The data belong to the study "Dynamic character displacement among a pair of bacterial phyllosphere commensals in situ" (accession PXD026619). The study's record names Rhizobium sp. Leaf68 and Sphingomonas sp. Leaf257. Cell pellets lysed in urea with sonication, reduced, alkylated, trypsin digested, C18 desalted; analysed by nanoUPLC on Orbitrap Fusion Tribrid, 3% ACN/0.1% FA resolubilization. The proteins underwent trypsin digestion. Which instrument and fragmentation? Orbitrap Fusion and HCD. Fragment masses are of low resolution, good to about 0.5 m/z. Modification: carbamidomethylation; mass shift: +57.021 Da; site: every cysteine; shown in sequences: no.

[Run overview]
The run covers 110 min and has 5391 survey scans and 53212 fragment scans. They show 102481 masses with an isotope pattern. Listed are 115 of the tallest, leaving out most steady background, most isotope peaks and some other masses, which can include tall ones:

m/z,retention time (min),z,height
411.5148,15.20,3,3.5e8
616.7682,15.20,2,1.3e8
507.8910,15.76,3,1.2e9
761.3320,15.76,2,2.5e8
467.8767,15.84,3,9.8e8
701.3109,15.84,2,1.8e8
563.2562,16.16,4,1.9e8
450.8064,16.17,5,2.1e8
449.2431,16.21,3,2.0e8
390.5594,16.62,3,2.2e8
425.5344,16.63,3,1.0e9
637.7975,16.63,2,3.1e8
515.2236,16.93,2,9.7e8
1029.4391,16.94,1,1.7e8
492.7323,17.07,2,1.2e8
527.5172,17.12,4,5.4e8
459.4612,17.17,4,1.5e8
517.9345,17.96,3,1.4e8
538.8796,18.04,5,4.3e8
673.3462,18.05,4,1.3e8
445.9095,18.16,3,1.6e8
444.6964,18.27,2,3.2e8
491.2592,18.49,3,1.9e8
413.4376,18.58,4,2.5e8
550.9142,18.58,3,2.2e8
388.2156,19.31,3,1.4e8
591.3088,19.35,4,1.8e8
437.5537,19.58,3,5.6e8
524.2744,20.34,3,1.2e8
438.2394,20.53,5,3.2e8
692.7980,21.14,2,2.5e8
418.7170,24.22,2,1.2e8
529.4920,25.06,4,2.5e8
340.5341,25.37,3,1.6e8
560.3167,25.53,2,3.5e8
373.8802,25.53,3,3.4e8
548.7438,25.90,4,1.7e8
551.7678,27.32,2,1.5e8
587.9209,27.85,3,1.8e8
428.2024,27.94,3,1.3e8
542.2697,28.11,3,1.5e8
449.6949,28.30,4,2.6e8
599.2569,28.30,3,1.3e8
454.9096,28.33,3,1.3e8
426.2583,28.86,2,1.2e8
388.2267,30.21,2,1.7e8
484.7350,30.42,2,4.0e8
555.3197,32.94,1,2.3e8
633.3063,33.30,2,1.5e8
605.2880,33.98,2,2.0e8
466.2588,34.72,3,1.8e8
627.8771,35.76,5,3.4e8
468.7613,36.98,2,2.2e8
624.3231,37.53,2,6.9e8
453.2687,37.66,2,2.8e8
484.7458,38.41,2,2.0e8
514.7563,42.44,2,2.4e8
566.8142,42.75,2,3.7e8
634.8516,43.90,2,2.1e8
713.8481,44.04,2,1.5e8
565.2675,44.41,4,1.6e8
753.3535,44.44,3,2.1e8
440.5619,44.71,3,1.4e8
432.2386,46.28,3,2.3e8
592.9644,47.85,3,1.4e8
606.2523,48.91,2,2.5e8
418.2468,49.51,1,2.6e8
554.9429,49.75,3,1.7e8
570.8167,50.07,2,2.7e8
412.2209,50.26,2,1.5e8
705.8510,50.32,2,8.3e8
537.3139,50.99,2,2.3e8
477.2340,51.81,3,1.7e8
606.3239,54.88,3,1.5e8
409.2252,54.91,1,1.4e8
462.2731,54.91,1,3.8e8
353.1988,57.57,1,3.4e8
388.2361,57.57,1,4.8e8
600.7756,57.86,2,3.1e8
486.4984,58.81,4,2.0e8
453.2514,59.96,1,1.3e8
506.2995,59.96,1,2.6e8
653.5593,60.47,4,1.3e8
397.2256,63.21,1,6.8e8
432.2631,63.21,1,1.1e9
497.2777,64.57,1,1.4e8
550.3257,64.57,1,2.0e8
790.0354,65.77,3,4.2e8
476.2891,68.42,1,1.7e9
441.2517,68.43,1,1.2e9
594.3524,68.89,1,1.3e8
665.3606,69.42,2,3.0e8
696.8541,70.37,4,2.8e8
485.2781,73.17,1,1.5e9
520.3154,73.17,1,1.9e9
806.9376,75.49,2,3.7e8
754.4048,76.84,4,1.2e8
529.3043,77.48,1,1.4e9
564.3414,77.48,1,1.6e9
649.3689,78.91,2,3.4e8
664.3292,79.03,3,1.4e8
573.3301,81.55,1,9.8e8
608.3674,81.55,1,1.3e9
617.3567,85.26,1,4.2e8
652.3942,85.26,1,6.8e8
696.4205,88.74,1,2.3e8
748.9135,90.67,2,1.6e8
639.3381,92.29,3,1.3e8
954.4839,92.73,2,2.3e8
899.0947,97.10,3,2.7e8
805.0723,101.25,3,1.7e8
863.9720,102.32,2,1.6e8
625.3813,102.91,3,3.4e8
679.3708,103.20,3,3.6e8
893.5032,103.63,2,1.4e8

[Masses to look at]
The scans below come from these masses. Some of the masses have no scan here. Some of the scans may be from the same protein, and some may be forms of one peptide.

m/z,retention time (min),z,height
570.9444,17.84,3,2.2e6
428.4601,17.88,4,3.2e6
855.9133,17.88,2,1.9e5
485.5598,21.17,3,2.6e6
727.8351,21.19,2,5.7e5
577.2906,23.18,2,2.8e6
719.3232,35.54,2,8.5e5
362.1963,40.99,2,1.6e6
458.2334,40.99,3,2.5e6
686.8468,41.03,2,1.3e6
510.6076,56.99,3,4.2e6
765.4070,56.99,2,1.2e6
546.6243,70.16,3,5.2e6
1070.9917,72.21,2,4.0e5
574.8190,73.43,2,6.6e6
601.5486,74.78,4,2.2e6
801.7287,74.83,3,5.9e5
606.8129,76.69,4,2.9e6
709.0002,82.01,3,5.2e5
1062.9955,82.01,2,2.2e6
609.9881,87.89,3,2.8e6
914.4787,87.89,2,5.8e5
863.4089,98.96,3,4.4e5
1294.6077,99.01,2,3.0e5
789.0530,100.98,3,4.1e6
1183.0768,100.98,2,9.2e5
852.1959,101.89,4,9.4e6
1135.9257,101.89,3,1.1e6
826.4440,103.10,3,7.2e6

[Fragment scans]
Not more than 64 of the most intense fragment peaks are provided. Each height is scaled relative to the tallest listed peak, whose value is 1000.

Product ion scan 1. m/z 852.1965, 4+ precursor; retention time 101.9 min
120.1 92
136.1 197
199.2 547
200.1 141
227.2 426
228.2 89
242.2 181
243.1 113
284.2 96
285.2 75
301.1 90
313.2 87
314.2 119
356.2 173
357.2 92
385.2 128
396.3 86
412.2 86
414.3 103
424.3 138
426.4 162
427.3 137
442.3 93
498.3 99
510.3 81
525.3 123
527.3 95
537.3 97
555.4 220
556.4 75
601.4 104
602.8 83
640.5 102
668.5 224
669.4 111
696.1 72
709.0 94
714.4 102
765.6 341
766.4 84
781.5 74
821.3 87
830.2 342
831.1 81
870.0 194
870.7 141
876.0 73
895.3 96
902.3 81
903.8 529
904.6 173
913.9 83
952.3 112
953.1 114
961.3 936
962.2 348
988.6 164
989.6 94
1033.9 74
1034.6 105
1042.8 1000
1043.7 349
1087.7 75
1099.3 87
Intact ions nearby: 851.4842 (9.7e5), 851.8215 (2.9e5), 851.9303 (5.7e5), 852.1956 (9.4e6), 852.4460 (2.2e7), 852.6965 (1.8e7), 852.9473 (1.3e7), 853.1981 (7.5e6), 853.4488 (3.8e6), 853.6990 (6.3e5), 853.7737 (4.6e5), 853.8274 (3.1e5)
Candidates:
  LLEAAGLLQGENLYDFENTQVVHHLNQALR (almost certain)
Protein: Protein translocase subunit SecA (secA, A0ABU5LNX1, Sphingomonas sanguinis)
Assigned peaks: imm(F) (120.1); imm(Y) (136.1); a2 (199.2); b2 (227.2); b3 (356.2); y7^2 (426.4); b5 (498.3); a6 (527.3); b6-H2O (537.3); b6 (555.4); b6 13C (556.4); y5 (601.4); b7 (668.5); b7 13C (669.4); y6 (714.4); y13^2 (765.6); b8 (781.5); y14^2 (830.2); y22^3 (876.0); y15^2 (903.8); y16^2 (961.3); y8 (988.6); y8 13C (989.6); y17^2 (1042.8); y9 (1087.7); y18^2 (1099.3)

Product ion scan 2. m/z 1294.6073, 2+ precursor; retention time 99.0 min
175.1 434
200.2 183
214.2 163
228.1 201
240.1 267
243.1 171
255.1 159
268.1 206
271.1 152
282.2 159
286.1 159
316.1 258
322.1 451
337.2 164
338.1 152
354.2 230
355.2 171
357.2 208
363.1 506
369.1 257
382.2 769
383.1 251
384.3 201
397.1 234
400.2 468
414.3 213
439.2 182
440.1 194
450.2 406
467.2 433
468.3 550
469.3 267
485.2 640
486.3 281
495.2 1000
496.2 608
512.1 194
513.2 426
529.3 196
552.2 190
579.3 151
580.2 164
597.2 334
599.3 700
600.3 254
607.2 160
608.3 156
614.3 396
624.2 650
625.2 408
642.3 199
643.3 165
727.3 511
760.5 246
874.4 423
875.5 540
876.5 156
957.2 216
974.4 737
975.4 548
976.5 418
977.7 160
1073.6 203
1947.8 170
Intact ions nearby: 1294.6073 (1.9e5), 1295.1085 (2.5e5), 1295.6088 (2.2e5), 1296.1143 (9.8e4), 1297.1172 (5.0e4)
Candidates:
  EGVNIEPENQTMASITFQNYFR (almost certain)
Protein: Protein translocase subunit SecA (secA, A0ABU5LNX1, Sphingomonas sanguinis)
Assigned peaks: y1 (175.1); b3-H2O (268.1); b3 (286.1); y2 (322.1); b4-H2O (382.2); b4 (400.2); y3-H2O (467.2); y3 (485.2); y3 13C (486.3); b5-H2O (495.2); b5 (513.2); y4 (599.3); y4 13C (600.3); b6-H2O (624.2); b6 (642.3); y5 (727.3); y6 (874.4); y16^2 (974.4)

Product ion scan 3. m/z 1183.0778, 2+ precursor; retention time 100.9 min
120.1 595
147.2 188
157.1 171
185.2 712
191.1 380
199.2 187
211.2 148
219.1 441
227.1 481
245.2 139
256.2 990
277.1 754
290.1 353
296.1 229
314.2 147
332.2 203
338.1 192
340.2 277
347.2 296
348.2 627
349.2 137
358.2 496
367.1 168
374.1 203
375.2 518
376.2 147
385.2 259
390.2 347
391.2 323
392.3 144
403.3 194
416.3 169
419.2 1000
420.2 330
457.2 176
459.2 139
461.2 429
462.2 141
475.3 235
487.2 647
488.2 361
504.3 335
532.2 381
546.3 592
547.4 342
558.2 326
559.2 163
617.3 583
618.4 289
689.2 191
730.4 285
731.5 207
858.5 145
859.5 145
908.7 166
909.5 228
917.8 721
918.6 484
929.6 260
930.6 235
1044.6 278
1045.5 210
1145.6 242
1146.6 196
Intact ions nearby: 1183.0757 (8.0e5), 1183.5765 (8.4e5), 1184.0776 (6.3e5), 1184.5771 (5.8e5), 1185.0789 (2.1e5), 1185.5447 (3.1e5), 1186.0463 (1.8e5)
Candidates:
  IAAFEPEMEAMTDAQLAAQTVK (almost certain)
Protein: a variant or close relative of Protein translocase subunit SecA (secA, A0ABU5LNX1, Sphingomonas sanguinis)
Assigned peaks: imm(F) (120.1); y1 (147.2); a2 (157.1); b2 (185.2); b3 (256.2); y3 (347.2); a4 (375.2); b4-H2O (385.2); b4 (403.3); y4 (475.3); a5 (504.3); b5 (532.2); y5 (546.3); y6 (617.3); y6 13C (618.4); y7 (730.4); y8 (858.5); y9 (929.6); y10 (1044.6); y10 13C (1045.5); y11 (1145.6); y11 13C (1146.6)

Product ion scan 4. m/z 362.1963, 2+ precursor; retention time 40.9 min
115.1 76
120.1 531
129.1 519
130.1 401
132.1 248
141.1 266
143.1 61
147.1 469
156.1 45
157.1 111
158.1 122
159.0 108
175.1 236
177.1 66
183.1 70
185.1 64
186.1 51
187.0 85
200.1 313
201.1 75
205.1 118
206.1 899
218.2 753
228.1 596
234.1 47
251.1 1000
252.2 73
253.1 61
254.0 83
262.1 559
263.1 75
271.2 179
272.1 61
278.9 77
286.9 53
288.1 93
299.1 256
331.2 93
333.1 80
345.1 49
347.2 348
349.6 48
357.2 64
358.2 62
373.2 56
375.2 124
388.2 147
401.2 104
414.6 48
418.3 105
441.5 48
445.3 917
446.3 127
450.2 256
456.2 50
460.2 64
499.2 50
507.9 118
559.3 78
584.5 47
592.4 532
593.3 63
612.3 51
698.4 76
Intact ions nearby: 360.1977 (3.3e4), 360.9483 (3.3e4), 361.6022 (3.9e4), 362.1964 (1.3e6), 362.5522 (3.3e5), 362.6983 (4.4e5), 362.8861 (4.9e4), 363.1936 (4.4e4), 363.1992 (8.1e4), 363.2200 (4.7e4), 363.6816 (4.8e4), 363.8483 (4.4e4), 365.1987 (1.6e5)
Candidates:
  MFGGLAK (almost certain)
Protein: Protein translocase subunit SecA (secA, A0ABU5LNX1, Sphingomonas sanguinis)
Assigned peaks: imm(F) (120.1); y1-H2O (129.1); y1 (147.1); y2-H2O (200.1); y2 (218.2); a2 (251.1); y3 (331.2); b4-H2O (375.2); y4 (388.2); y5 (445.3); y5 13C (446.3); b6-H2O (559.3); y6 (592.4); y6 13C (593.3)

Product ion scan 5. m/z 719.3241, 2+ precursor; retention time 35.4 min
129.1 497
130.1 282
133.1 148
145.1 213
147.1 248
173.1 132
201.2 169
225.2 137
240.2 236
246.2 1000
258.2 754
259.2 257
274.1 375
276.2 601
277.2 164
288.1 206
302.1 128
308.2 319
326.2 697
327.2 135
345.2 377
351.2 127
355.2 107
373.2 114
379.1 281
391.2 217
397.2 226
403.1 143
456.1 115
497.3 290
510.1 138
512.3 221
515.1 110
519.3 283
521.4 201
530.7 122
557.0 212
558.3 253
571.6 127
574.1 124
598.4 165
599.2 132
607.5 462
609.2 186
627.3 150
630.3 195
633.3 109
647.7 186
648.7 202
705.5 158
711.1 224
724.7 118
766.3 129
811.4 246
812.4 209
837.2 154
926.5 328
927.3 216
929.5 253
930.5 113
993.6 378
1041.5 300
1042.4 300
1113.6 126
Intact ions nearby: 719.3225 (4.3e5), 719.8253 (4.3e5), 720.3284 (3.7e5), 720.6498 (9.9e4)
Candidates:
  [-17.0265]-QLTADDYEKDEK (almost certain)
Protein: Protein translocase subunit SecA (secA, A0ABU5LNX1, Sphingomonas sanguinis)
Assigned peaks: y1-H2O (129.1); y1 (147.1); b2 (225.2); y2-H2O (258.2); y2 (276.2); b3-H2O (308.2); b3 (326.2); y3-H2O (373.2); b4-H2O (379.1); y3 (391.2); b4 (397.2); b5 (512.3); y4 (519.3); y8^2 (521.4); y9^2 (557.0); y10^2 (607.5); b6-H2O (609.2); b6 (627.3); y5-H2O (630.3); y6 (811.4); y7 (926.5); y7 13C (927.3); y8 (1041.5)

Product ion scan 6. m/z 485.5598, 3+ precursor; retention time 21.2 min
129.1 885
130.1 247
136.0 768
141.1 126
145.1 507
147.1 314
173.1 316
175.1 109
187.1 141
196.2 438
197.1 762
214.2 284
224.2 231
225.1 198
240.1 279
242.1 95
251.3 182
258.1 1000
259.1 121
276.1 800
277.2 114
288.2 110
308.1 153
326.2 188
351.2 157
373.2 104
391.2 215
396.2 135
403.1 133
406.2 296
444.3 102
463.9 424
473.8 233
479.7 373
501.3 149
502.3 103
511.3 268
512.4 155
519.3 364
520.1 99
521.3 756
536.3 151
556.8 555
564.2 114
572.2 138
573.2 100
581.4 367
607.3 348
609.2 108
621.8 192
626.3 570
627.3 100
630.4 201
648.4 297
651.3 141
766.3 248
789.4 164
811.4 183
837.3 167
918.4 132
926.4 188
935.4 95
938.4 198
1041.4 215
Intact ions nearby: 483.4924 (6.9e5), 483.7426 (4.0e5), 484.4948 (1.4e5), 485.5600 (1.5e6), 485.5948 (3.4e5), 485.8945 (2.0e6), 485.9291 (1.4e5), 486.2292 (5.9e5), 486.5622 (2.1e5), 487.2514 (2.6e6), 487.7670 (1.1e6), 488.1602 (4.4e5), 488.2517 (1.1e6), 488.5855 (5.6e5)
Against scan 5, this peptide measures about 17.02 Da heavier. The peaks in common include scan 5's y3, y4, y6, y7, y8, y8^2, y9^2 and y10^2. Shifted by that mass: that scan's b2 to 242.1.
Candidates:
  QLTADDYEKDEK (almost certain)
Protein: Protein translocase subunit SecA (secA, A0ABU5LNX1, Sphingomonas sanguinis)
Assigned peaks: y1-H2O (129.1); imm(Y) (136.0); y1 (147.1); y3^2 (196.2); a2 (214.2); b2-H2O (224.2); b2 (242.1); y2 (276.1); b3-NH3 (326.2); y3-H2O (373.2); y3 (391.2); b4-H2O (396.2); y6^2 (406.2); y7^2 (463.9); precursor-H2O^3 (479.7); y4-H2O or a5 (501.3); b5-H2O (511.3); y4 (519.3); y4 13C (520.1); y8^2 (521.3); y9^2 (556.8); b10-H2O^2 (581.4); y10^2 (607.3); y5-H2O (630.4); y5 (648.4); b7-H2O (789.4); y6 (811.4); b8-H2O (918.4); y7 (926.4); y8 (1041.4)

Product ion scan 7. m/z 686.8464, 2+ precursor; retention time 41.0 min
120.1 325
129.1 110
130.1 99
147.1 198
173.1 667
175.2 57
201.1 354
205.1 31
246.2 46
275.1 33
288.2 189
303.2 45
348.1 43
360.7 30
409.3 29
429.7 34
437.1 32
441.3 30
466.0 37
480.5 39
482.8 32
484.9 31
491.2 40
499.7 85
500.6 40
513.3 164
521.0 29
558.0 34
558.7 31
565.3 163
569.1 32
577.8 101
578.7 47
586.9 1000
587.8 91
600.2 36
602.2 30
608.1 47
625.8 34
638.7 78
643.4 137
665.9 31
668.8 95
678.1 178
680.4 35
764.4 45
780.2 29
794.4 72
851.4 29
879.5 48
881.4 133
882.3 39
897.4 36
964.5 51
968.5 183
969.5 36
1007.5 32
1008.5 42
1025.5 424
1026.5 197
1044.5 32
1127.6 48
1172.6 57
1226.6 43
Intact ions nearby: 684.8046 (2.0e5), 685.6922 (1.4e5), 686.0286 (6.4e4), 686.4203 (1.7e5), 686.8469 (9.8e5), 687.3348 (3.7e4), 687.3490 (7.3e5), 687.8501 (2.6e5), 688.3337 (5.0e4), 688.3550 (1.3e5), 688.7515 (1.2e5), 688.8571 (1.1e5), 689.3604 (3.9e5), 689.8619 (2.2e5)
Candidates:
  SLFGSSNDRYVK (almost certain)
Protein: Protein translocase subunit SecA (secA, A0ABU5LNX1, Sphingomonas sanguinis)
Assigned peaks: imm(F) (120.1); y1-H2O (129.1); y1 (147.1); a2 (173.1); b2 (201.1); y2 (246.2); b3 (348.1); y3 (409.3); y7^2 (441.3); y8^2 (484.9); y9^2 (513.3); y4 (565.3); y10-H2O^2 (577.8); y10^2 (586.9); y11^2 (643.4); precursor-H2O^2 (678.1); y5 (680.4); y6 (794.4); y7 (881.4); y7 13C (882.3); b9 (964.5); y8 (968.5); y8 13C (969.5); y9-H2O (1007.5); y9-NH3 (1008.5); y9 (1025.5); y9 13C (1026.5); b10 (1127.6); y10 (1172.6); b11 (1226.6)

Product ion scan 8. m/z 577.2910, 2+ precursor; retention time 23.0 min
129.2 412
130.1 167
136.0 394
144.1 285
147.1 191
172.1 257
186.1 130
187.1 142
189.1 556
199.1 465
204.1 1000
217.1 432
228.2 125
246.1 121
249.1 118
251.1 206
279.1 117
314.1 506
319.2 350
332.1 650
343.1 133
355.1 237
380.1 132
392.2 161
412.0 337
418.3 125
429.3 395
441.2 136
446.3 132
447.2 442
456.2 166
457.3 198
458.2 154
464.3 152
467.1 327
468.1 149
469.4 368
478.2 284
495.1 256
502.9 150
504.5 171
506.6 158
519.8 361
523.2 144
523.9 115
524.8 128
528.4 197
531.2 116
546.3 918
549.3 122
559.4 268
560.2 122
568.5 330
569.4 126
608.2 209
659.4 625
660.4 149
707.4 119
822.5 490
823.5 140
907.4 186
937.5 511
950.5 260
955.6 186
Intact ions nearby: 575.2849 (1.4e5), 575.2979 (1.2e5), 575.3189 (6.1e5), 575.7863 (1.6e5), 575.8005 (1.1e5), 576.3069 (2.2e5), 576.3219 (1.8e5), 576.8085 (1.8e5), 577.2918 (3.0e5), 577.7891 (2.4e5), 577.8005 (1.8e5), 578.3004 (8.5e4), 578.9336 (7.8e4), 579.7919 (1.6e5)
Candidates:
  DTDYIVKDGK (almost certain)
Protein: Protein translocase subunit SecA (secA, A0ABU5LNX1, Sphingomonas sanguinis)
Assigned peaks: y1-H2O (129.2); imm(Y) (136.0); y1 (147.1); y2-H2O (186.1); y2-NH3 (187.1); a2 (189.1); b2-H2O (199.1); y2 (204.1); b2 (217.1); b3-H2O (314.1); y3 (319.2); b3 (332.1); y7^2 (412.0); y4 (447.2); y8^2 (469.4); b4 (495.1); y9^2 (519.8); y5 (546.3); precursor-H2O^2 (568.5); b5 (608.2); y6 (659.4); y6 13C (660.4); b6 (707.4); y7 (822.5); y7 13C (823.5); y8 (937.5); b8 (950.5)

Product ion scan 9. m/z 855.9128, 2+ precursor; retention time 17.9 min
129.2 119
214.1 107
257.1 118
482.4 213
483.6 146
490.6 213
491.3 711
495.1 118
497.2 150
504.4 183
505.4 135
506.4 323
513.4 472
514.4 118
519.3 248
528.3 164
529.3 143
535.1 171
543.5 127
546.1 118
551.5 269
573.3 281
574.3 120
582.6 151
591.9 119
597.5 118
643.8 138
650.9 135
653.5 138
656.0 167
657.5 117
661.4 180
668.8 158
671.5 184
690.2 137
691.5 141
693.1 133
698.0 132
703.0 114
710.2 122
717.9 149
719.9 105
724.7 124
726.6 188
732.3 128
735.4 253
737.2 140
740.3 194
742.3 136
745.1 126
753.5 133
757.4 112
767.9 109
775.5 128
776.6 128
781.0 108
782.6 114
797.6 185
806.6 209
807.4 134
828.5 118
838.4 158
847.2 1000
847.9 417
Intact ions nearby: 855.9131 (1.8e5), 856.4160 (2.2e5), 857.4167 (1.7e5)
Candidates:
  QLTADDYEKDEKQK (highly likely)
Protein: Protein translocase subunit SecA (secA, A0ABU5LNX1, Sphingomonas sanguinis)
Assigned peaks: a2 (214.1); y2-H2O (257.1); y9^2 (591.9); y6-H2O (757.4); y6 (775.5); precursor-H2O^2 (847.2)

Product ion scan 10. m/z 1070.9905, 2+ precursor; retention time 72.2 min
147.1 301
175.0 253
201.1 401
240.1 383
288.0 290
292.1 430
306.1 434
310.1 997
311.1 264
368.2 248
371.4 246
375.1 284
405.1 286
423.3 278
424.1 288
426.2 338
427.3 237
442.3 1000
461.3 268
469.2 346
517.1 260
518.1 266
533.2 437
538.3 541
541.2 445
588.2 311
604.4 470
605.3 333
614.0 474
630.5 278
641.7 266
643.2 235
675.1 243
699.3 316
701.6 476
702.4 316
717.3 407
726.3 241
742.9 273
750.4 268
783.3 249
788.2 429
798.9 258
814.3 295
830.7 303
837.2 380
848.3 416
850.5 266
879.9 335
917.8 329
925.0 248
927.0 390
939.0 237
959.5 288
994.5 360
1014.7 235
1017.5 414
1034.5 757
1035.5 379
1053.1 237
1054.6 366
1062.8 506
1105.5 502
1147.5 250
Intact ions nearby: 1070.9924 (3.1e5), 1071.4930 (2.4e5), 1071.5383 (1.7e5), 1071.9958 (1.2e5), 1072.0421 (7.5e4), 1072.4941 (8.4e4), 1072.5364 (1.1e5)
Candidates:
  ISGM[+15.9949]TGTAATEAGEFYDIYK (almost certain)
Protein: Protein translocase subunit SecA (secA, A0ABU5LNX1, Sphingomonas sanguinis)
Assigned peaks: y1 (147.1); b2 (201.1); b3-H2O (240.1); y2-H2O (292.1); y2 (310.1); b4 (405.1); y3 (423.3); y4 (538.3); b8-H2O (717.3); y6 (848.3); y7-H2O (959.5); y19^2 (1014.7); y8 (1034.5); y8 13C (1035.5); y9 (1105.5)

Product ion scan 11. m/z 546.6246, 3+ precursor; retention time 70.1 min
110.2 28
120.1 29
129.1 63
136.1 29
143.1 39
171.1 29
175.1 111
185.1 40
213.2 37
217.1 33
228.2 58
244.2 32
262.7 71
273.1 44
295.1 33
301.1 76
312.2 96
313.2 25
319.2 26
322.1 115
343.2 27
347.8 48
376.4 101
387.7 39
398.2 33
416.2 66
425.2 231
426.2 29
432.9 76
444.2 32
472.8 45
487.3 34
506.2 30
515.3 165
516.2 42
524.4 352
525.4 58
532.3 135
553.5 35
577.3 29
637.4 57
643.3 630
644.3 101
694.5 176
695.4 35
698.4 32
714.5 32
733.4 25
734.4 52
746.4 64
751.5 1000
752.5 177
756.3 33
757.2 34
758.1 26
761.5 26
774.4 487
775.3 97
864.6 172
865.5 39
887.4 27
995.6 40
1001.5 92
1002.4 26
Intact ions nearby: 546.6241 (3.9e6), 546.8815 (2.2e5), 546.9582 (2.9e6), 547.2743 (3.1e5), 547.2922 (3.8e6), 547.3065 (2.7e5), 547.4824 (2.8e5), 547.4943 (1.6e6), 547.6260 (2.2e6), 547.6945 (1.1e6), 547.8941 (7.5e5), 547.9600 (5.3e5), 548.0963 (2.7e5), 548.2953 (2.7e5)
Candidates:
  HYDVQMIGGIVLHR (almost certain)
Protein: Protein translocase subunit SecA (secA, A0ABU5LNX1, Sphingomonas sanguinis)
Assigned peaks: imm(Y) (136.1); y1 (175.1); y3^2 (213.2); y4^2 (262.7); a2 (273.1); y2-NH3 (295.1); b2 (301.1); y2 (312.2); b5^2 (322.1); y7^2 (376.4); b6^2 (387.7); b3-H2O (398.2); b3 (416.2); y3 (425.2); y3 13C (426.2); y8^2 (432.9); b7^2 (444.2); b8^2 (472.8); b4 (515.3); b4 13C (516.2); y4 (524.4); y4 13C (525.4); y5 (637.4); b5 (643.3); b5 13C (644.3); y6 (694.5); y6 13C (695.4); y7 (751.5); y7 13C (752.5); b6 (774.4); b6 13C (775.3); y8 (864.6); y8 13C (865.5); b7 (887.4); y9 (995.6); b9 (1001.5); b9 13C (1002.4)

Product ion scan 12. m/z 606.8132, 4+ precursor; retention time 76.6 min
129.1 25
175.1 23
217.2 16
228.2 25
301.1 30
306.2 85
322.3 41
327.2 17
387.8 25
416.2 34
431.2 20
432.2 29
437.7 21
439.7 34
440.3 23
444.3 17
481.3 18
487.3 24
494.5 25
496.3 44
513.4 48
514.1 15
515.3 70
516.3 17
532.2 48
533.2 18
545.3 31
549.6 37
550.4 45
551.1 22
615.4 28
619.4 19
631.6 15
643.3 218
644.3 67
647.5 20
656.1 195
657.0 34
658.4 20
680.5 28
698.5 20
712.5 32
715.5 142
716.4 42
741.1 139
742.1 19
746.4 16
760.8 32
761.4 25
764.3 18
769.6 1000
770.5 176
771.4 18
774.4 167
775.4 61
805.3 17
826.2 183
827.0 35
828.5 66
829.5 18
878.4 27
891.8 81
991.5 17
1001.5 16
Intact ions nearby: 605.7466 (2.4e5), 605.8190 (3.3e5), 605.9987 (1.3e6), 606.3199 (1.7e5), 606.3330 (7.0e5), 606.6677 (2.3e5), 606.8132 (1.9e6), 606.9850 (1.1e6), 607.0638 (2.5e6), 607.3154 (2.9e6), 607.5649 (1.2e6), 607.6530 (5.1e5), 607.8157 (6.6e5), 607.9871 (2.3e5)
Against scan 11, this peptide measures about 786.37 Da heavier. Recurring here: scan 11's b3, b4, b5, b5^2, b6, b6^2, b9 and y1. Moved by the same mass, divided by the ion's charge: that scan's y4^2 to 656.1 (y11^2 here), y7^2 to 769.6 (y14^2 here), y8^2 to 826.2 (y15^2 here).
Candidates:
  HYDVQMIGGIVLHRGEIAEMR (almost certain)
Protein: Protein translocase subunit SecA (secA, A0ABU5LNX1, Sphingomonas sanguinis)
Assigned peaks: y1 (175.1); b2 (301.1); y2 (306.2); b5^2 (322.3); b6^2 (387.8); b3 (416.2); b4 (515.3); b4 13C (516.3); b5 (643.3); b5 13C (644.3); y11^2 (656.1); y12^2 (712.5); y13^2 (741.1); y14^2 (769.6); b6 (774.4); b6 13C (775.4); y15^2 (826.2); y16^2 (891.8); b9 (1001.5)

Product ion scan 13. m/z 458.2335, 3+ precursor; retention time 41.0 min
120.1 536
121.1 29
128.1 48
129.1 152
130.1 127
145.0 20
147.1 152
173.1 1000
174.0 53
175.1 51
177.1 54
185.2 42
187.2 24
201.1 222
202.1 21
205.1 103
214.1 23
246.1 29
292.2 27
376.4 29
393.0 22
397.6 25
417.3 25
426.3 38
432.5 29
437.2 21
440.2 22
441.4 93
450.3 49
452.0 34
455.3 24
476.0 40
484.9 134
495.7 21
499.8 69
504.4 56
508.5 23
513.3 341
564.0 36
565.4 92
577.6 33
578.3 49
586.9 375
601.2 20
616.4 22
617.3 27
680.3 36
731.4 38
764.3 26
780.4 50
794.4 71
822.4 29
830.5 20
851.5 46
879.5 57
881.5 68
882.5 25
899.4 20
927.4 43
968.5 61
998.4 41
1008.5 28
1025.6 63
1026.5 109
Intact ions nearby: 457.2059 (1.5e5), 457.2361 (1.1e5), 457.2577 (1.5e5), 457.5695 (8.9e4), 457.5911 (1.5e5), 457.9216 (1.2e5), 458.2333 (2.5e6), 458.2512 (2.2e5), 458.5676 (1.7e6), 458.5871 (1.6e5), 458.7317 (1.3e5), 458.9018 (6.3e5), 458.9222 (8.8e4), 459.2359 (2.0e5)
The same neutral mass as scan 7, at another charge and at about the same time. The peaks in common include that scan's y6, y7, y7^2, y8, y8^2, y9, y9^2 and y10^2.
Candidates:
  SLFGSSNDRYVK (almost certain)
Protein: Protein translocase subunit SecA (secA, A0ABU5LNX1, Sphingomonas sanguinis)
Assigned peaks: imm(F) (120.1); y1-H2O (129.1); y1 (147.1); a2 (173.1); b2 (201.1); y3^2 (205.1); y2 (246.1); y7^2 (441.4); y8^2 (484.9); y9^2 (513.3); y4 (565.4); y10^2 (586.9); y5 (680.3); y6 (794.4); y7 (881.5); y7 13C (882.5); y8 (968.5); y9 (1025.6)

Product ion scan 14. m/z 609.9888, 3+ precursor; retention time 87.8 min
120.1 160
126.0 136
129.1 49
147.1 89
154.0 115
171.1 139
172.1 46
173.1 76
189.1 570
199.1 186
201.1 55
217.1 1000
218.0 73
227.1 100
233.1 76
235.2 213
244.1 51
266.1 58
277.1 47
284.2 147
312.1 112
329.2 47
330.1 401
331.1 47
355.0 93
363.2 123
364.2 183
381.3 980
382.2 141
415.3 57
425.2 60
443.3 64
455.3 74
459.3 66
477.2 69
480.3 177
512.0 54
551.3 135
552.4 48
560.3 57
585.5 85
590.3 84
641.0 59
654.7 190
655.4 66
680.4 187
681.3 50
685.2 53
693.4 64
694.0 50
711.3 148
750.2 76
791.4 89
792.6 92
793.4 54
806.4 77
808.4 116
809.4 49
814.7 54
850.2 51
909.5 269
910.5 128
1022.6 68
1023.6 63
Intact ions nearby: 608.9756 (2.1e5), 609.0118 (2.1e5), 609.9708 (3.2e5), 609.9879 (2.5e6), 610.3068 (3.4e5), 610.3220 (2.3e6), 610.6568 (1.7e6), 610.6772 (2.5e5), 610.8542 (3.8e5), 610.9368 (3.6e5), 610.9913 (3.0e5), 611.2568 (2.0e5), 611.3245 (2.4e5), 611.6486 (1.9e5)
Candidates:
  SELLSEFLTQEAVPHK (almost certain)
Protein: Protein translocase subunit SecA (secA, A0ABU5LNX1, Sphingomonas sanguinis)
Assigned peaks: imm(F) (120.1); y1-H2O (129.1); y1 (147.1); a2 (189.1); b2-H2O (199.1); b2 (217.1); y2-H2O (266.1); y2 (284.2); b3-H2O (312.1); b3 (330.1); y3-H2O (363.2); y3-NH3 (364.2); y3 (381.3); y3 13C (382.2); a4 (415.3); b4-H2O (425.2); b4 (443.3); y8^2 (455.3); y4 (480.3); y5 (551.3); y5 13C (552.4); y10^2 (585.5); y6 (680.4); y6 13C (681.3); y12^2 (693.4); y7-NH3 (791.4); y7 (808.4); y7 13C (809.4); y8 (909.5); y8 13C (910.5); y9 (1022.6)

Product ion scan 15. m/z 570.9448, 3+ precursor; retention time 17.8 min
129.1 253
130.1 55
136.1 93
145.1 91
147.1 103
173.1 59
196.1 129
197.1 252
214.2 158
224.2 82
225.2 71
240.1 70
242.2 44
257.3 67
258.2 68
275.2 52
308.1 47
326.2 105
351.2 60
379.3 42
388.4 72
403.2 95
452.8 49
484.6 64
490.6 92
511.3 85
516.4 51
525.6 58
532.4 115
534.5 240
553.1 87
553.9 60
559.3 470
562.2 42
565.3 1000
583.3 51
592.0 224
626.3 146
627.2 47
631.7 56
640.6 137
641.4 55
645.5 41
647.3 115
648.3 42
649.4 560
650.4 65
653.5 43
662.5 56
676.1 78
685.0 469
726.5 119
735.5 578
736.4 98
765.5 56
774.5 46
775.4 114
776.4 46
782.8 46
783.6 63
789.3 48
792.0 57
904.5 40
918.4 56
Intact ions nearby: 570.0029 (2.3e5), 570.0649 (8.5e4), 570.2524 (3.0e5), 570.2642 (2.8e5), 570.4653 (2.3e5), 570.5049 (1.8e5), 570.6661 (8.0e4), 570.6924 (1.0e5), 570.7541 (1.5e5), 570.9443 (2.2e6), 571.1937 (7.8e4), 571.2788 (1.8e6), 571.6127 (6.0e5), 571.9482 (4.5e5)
Relative to scan 6, this peptide measures about 256.16 Da heavier. The peaks in common include that scan's b2 and y1. Shifted by that mass, divided by the ion's charge: that scan's y2 to 532.4 (y4 here), y3 to 647.3 (y5 here), y4 to 775.4 (y6 here), y5 to 904.5 (y7 here), y6^2 to 534.5 (y8^2 here).
Candidates:
  QLTADDYEKDEKQK (almost certain)
Protein: Protein translocase subunit SecA (secA, A0ABU5LNX1, Sphingomonas sanguinis)
Assigned peaks: y1-H2O (129.1); imm(Y) (136.1); y1 (147.1); a2 (214.2); b2-H2O (224.2); b2 (242.2); y2-NH3 (258.2); y2 (275.2); b3-NH3 (326.2); y3 (403.2); y7^2 (452.8); y12^3 (490.6); b5-H2O (511.3); y4 (532.4); y8^2 (534.5); precursor-H2O^3 (565.3); y9^2 (592.0); b6-H2O (626.3); y5 (647.3); y5 13C (648.3); y10^2 (649.4); y11^2 (685.0); y12-H2O^2 (726.5); y12^2 (735.5); y6 (775.4); y6 13C (776.4); b7-H2O (789.3); y13^2 (792.0); y7 (904.5); b8-H2O (918.4)

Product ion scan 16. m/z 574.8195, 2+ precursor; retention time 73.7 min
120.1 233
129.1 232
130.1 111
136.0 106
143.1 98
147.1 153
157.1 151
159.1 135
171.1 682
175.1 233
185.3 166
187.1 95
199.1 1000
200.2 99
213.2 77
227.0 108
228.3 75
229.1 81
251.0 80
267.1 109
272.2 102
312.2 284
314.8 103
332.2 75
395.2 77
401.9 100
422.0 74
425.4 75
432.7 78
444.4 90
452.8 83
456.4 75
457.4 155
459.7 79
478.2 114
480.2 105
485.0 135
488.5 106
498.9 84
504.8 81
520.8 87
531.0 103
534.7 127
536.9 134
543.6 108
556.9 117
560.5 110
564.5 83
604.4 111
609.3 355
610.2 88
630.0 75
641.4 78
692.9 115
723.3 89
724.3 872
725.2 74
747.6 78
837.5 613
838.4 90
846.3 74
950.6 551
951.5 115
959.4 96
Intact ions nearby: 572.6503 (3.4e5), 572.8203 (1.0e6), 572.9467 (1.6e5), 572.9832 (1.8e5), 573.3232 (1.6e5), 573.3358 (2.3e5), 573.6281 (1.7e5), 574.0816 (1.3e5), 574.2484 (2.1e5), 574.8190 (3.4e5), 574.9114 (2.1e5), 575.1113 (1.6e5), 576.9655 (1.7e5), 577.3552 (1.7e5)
Candidates:
  VVIIDEFTGR (almost certain)
Protein: a variant or close relative of Protein translocase subunit SecA (secA, A0ABU5LNX1, Sphingomonas sanguinis)
Assigned peaks: imm(F) (120.1); y1-H2O (157.1); a2 (171.1); y1 (175.1); b2 (199.1); b3 (312.2); b4 (425.4); y4 (480.2); y5 (609.3); y5 13C (610.2); a6 (641.4); y6 (724.3); y6 13C (725.2); y7 (837.5); y7 13C (838.4); y8 (950.6); y8 13C (951.5)

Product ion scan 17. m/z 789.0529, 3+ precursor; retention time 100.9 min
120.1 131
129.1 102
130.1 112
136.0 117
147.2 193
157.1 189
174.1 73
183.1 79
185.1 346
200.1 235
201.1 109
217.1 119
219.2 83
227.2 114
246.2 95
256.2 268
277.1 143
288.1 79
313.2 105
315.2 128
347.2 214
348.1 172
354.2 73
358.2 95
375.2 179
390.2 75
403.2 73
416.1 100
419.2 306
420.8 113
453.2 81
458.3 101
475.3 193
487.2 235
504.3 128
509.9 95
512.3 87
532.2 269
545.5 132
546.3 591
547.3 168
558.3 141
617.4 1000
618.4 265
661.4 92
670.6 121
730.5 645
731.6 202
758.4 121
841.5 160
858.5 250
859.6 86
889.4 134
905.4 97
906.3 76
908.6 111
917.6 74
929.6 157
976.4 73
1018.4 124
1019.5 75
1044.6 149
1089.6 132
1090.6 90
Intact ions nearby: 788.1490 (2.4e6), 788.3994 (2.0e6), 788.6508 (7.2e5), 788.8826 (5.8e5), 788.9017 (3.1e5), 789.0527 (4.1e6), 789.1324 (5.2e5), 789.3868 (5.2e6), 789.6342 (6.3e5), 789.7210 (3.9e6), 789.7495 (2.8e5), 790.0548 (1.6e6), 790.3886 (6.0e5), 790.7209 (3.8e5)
Same neutral mass as scan 3, at another charge and at about the same time. Recurring here: scan 3's y3, y4, y5, y6, y7, y8, y9 and y10.
Candidates:
  IAAFEPEMEAMTDAQLAAQTVK (almost certain)
Protein: a variant or close relative of Protein translocase subunit SecA (secA, A0ABU5LNX1, Sphingomonas sanguinis)
Assigned peaks: imm(F) (120.1); y1-H2O (129.1); y1-NH3 (130.1); y1 (147.2); a2 (157.1); y3^2 (174.1); b2 (185.1); y2 (246.2); b3 (256.2); y3 (347.2); b4 (403.2); y4-NH3 (458.3); y4 (475.3); a5 (504.3); b5 (532.2); y5 (546.3); y5 13C (547.3); y6 (617.4); y6 13C (618.4); b12^2 (661.4); y7 (730.5); y7 13C (731.6); b7 (758.4); y8-NH3 (841.5); y8 (858.5); y8 13C (859.6); b8 (889.4); y17-H2O^2 (908.6); y17^2 (917.6); y9 (929.6); b9 (1018.4); b9 13C (1019.5); y10 (1044.6); b10 (1089.6); b10 13C (1090.6)

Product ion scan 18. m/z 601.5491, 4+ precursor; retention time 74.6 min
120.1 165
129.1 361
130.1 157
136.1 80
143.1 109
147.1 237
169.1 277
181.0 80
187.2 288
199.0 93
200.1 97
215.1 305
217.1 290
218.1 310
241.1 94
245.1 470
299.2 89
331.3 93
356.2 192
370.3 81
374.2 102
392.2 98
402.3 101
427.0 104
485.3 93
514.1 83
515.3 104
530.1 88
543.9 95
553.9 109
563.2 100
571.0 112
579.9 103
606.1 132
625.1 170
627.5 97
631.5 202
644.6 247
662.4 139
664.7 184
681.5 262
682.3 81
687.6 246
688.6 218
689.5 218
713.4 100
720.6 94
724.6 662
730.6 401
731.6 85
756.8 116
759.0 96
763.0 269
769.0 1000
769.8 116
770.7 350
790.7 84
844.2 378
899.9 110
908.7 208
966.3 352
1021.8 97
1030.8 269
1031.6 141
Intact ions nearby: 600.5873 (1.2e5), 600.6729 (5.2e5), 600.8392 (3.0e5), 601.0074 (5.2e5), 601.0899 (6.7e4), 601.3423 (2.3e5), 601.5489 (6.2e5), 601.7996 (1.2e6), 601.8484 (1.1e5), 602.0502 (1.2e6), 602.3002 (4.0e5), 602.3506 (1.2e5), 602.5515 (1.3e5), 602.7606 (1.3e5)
Candidates:
  VDEEDEFYKNTQDKFLAIAK (almost certain)
Protein: Protein translocase subunit SecA (secA, A0ABU5LNX1, Sphingomonas sanguinis)
Assigned peaks: imm(F) (120.1); y1-H2O (129.1); imm(Y) (136.1); y1 (147.1); a2 (187.2); y2-H2O (200.1); b2 (215.1); y2 (218.1); y3 (331.3); y4 (402.3); y5 (515.3); y14^3 (563.2); y11^2 (625.1); y6 (662.4); y18^3 (730.6); y19^3 (769.0); y13^2 (770.7); y7 (790.7); y14^2 (844.2); y15^2 (908.7); y16^2 (966.3); y17^2 (1030.8)

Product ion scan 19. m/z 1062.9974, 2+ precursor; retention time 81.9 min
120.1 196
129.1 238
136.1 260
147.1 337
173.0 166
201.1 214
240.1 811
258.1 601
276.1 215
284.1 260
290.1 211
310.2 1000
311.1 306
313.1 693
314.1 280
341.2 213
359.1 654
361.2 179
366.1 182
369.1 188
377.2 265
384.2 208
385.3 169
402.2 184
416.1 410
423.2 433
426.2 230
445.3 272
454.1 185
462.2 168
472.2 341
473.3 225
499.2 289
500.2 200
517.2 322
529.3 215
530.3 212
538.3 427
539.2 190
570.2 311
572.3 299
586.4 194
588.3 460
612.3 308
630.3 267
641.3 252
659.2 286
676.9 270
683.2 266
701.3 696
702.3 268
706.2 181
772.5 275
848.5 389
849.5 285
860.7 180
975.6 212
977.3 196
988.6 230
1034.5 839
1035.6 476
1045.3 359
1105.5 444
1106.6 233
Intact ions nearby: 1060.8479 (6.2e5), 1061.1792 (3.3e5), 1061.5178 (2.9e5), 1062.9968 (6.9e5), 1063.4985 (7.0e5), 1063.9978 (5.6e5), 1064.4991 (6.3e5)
Relative to scan 10, this peptide measures about 15.99 Da lighter. Recurring here: that scan's b2, y1, y2, y3, y4, y6, y8 and y9.
Candidates:
  ISGMTGTAATEAGEFYDIYK (almost certain)
Protein: Protein translocase subunit SecA (secA, A0ABU5LNX1, Sphingomonas sanguinis)
Assigned peaks: imm(F) (120.1); y1-H2O (129.1); imm(Y) (136.1); y1 (147.1); b2 (201.1); b3-H2O (240.1); b3 (258.1); y2 (310.2); a4 (361.2); y3 (423.2); a5 (462.2); b5-H2O (472.2); b6-H2O (529.3); y4 (538.3); y4 13C (539.2); b7-H2O (630.3); y5 (701.3); y5 13C (702.3); y6 (848.5); y7 (977.3); y8 (1034.5); y8 13C (1035.6); y9 (1105.5); y9 13C (1106.6)

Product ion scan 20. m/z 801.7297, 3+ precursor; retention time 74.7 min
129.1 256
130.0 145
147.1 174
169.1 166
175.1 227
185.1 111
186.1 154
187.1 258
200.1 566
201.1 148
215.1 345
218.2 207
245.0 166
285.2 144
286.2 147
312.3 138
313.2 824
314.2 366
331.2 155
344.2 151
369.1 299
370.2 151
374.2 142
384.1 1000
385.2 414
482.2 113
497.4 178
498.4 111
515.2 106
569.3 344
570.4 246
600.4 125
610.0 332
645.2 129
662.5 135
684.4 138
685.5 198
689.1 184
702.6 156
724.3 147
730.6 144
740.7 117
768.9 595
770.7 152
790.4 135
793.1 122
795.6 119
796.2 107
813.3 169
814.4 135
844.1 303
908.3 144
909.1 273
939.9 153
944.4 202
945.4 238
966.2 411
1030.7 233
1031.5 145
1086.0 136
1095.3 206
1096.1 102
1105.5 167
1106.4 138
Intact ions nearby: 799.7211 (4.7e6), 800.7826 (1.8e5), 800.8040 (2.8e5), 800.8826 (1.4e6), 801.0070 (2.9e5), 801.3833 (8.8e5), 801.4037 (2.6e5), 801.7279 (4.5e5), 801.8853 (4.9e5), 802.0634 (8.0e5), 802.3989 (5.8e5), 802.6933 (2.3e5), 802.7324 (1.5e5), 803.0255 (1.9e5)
The same neutral mass as scan 18, in a different charge state and at about the same time. The peaks in common include scan 18's y6, y7, y13^2, y14^2, y16^2, y17^2, y18^3 and y19^3.
Candidates:
  VDEEDEFYKNTQDKFLAIAK (almost certain)
Protein: Protein translocase subunit SecA (secA, A0ABU5LNX1, Sphingomonas sanguinis)
Assigned peaks: y1 (147.1); a2 (187.1); y2-H2O (200.1); b2 (215.1); y2 (218.2); y3-H2O (313.2); y3 (331.2); b3 (344.2); y4-H2O (384.1); y5-H2O (497.4); y5 (515.2); y6 (662.5); y12^2 (689.1); y18^3 (730.6); y19^3 (768.9); y13^2 (770.7); y7 (790.4); y14^2 (844.1); b15^2 (945.4); y16^2 (966.2); y17^2 (1030.7); y18^2 (1095.3)

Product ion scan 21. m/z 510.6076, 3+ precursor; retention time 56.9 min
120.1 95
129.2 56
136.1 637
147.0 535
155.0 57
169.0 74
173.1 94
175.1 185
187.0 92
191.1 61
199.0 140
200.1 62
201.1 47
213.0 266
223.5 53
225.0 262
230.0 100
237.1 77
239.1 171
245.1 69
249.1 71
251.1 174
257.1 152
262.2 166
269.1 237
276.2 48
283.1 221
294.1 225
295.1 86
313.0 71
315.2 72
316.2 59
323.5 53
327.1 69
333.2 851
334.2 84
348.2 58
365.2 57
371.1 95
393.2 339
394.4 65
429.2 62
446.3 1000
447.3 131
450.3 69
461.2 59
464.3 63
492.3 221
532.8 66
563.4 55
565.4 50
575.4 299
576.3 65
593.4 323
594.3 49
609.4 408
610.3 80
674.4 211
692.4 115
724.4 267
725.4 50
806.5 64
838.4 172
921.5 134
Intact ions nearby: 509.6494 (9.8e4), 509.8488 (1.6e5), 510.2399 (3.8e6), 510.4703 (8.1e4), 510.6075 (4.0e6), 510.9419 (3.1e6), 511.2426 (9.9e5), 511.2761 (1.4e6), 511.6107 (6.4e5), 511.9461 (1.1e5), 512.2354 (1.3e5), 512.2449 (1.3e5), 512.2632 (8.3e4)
Candidates:
  GVHVVTVNDYLASR (almost certain)
Protein: Protein translocase subunit SecA (secA, A0ABU5LNX1, Sphingomonas sanguinis)
Assigned peaks: a2 (129.2); imm(Y) (136.1); y1 (175.1); y2-NH3 (245.1); y2 (262.2); b3-H2O (276.2); b3 (294.1); y3-H2O (315.2); y3 (333.2); b4 (393.2); b4 13C (394.4); y4 (446.3); y4 13C (447.3); b9^2 (461.2); a5 (464.3); b5 (492.3); a6 (565.4); b6-H2O (575.4); b6-H2O 13C (576.3); b6 (593.4); b6 13C (594.3); y5 (609.4); y5 13C (610.3); b7-H2O (674.4); b7 (692.4); y6 (724.4); y6 13C (725.4); b8 (806.5); y7 (838.4); b9 (921.5)

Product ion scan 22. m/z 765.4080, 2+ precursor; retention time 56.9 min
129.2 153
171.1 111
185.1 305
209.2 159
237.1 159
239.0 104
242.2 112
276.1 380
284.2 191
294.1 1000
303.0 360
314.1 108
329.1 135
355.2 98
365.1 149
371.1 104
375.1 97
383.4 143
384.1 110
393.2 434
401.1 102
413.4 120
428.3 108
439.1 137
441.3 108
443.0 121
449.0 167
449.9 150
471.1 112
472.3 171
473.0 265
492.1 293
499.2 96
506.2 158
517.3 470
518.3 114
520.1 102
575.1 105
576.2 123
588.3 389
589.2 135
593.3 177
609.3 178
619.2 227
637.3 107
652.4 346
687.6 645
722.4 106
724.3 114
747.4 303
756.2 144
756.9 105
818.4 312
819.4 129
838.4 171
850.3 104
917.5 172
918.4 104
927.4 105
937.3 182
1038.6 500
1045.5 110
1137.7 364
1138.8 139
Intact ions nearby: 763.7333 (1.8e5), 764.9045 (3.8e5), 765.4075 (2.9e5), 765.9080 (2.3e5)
The same neutral mass as scan 21, at another charge and at about the same time. The peaks in common include that scan's b3, b4, b5, b6, y5, y6 and y7.
Candidates:
  GVHVVTVNDYLASR (almost certain)
Protein: Protein translocase subunit SecA (secA, A0ABU5LNX1, Sphingomonas sanguinis)
Assigned peaks: b3-H2O (276.1); b3 (294.1); a4 (365.1); b4 (393.2); b5 (492.1); b6 (593.3); y5 (609.3); y12^2 (687.6); y6 (724.3); precursor-H2O^2 (756.2); y7 (838.4); y8 (937.3); y9 (1038.6); y10 (1137.7); y10 13C (1138.8)

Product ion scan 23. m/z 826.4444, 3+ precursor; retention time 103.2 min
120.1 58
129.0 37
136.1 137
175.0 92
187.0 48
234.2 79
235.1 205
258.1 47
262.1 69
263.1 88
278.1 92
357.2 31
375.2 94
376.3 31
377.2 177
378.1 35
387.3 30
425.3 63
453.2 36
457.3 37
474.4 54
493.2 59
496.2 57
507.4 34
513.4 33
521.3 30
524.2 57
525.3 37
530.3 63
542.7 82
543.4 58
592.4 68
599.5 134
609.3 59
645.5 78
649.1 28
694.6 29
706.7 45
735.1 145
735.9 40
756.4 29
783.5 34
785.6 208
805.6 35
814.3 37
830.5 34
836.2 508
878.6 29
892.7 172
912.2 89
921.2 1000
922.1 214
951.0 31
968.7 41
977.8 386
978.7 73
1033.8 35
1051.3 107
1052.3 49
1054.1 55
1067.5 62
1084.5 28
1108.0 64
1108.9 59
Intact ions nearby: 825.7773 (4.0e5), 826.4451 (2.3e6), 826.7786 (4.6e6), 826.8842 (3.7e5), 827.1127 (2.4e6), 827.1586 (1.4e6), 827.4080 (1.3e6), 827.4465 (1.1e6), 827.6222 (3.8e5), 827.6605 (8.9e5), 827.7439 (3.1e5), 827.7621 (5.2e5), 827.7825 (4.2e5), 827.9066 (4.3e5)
Candidates:
  VYNFLGLTTGTIIPNLDDAQRR (almost certain)
Protein: Protein translocase subunit SecA (secA, A0ABU5LNX1, Sphingomonas sanguinis)
Assigned peaks: imm(F) (120.1); imm(Y) (136.1); y1 (175.0); a2 (235.1); b2 (263.1); b3 (377.2); b3 13C (378.1); b4 (524.2); y4 (530.3); y9^2 (542.7); y10^2 (599.5); y13^2 (735.1); y14^2 (785.6); y15^2 (836.2); y16^2 (892.7); y17-H2O^2 (912.2); y17^2 (921.2); y18^2 (977.8); y19^2 (1051.3); y9-NH3 (1067.5); y9 (1084.5); y20^2 (1108.0)

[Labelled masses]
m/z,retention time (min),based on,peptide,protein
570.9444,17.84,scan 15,QLTADDYEKDEKQK,secA
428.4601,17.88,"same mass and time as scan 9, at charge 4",QLTADDYEKDEKQK,secA
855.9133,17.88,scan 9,QLTADDYEKDEKQK,secA
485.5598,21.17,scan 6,QLTADDYEKDEK,secA
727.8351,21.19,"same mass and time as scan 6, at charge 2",QLTADDYEKDEK,secA
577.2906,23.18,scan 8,DTDYIVKDGK,secA
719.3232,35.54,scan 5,[-17.0265]-QLTADDYEKDEK,secA
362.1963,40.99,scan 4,MFGGLAK,secA
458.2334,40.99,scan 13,SLFGSSNDRYVK,secA
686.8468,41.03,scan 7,SLFGSSNDRYVK,secA
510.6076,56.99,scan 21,GVHVVTVNDYLASR,secA
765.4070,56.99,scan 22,GVHVVTVNDYLASR,secA
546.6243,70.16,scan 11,HYDVQMIGGIVLHR,secA
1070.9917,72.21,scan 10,ISGM[+15.9949]TGTAATEAGEFYDIYK,secA
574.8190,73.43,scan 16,VVIIDEFTGR,a variant or close relative of secA
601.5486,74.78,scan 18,VDEEDEFYKNTQDKFLAIAK,secA
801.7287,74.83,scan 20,VDEEDEFYKNTQDKFLAIAK,secA
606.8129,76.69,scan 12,HYDVQMIGGIVLHRGEIAEMR,secA
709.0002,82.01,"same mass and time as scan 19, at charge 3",ISGMTGTAATEAGEFYDIYK,secA
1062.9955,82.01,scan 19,ISGMTGTAATEAGEFYDIYK,secA
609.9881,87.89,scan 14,SELLSEFLTQEAVPHK,secA
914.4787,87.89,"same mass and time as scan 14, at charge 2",SELLSEFLTQEAVPHK,secA
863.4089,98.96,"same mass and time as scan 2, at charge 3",EGVNIEPENQTMASITFQNYFR,secA
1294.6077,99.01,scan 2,EGVNIEPENQTMASITFQNYFR,secA
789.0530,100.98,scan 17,IAAFEPEMEAMTDAQLAAQTVK,a variant or close relative of secA
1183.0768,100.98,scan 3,IAAFEPEMEAMTDAQLAAQTVK,a variant or close relative of secA
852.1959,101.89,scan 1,LLEAAGLLQGENLYDFENTQVVHHLNQALR,secA
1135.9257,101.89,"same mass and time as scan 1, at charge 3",LLEAAGLLQGENLYDFENTQVVHHLNQALR,secA
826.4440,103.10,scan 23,VYNFLGLTTGTIIPNLDDAQRR,secA

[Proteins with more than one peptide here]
- Scans 1, 2, 3, 4, 5, 6, 7, 8, 9, 10, 11, 12, 13, 14, 15, 16, 17, 18, 19, 20, 21, 22 and 23: 16 peptides of Protein translocase subunit SecA (secA, A0ABU5LNX1, Sphingomonas sanguinis) or of its close relatives.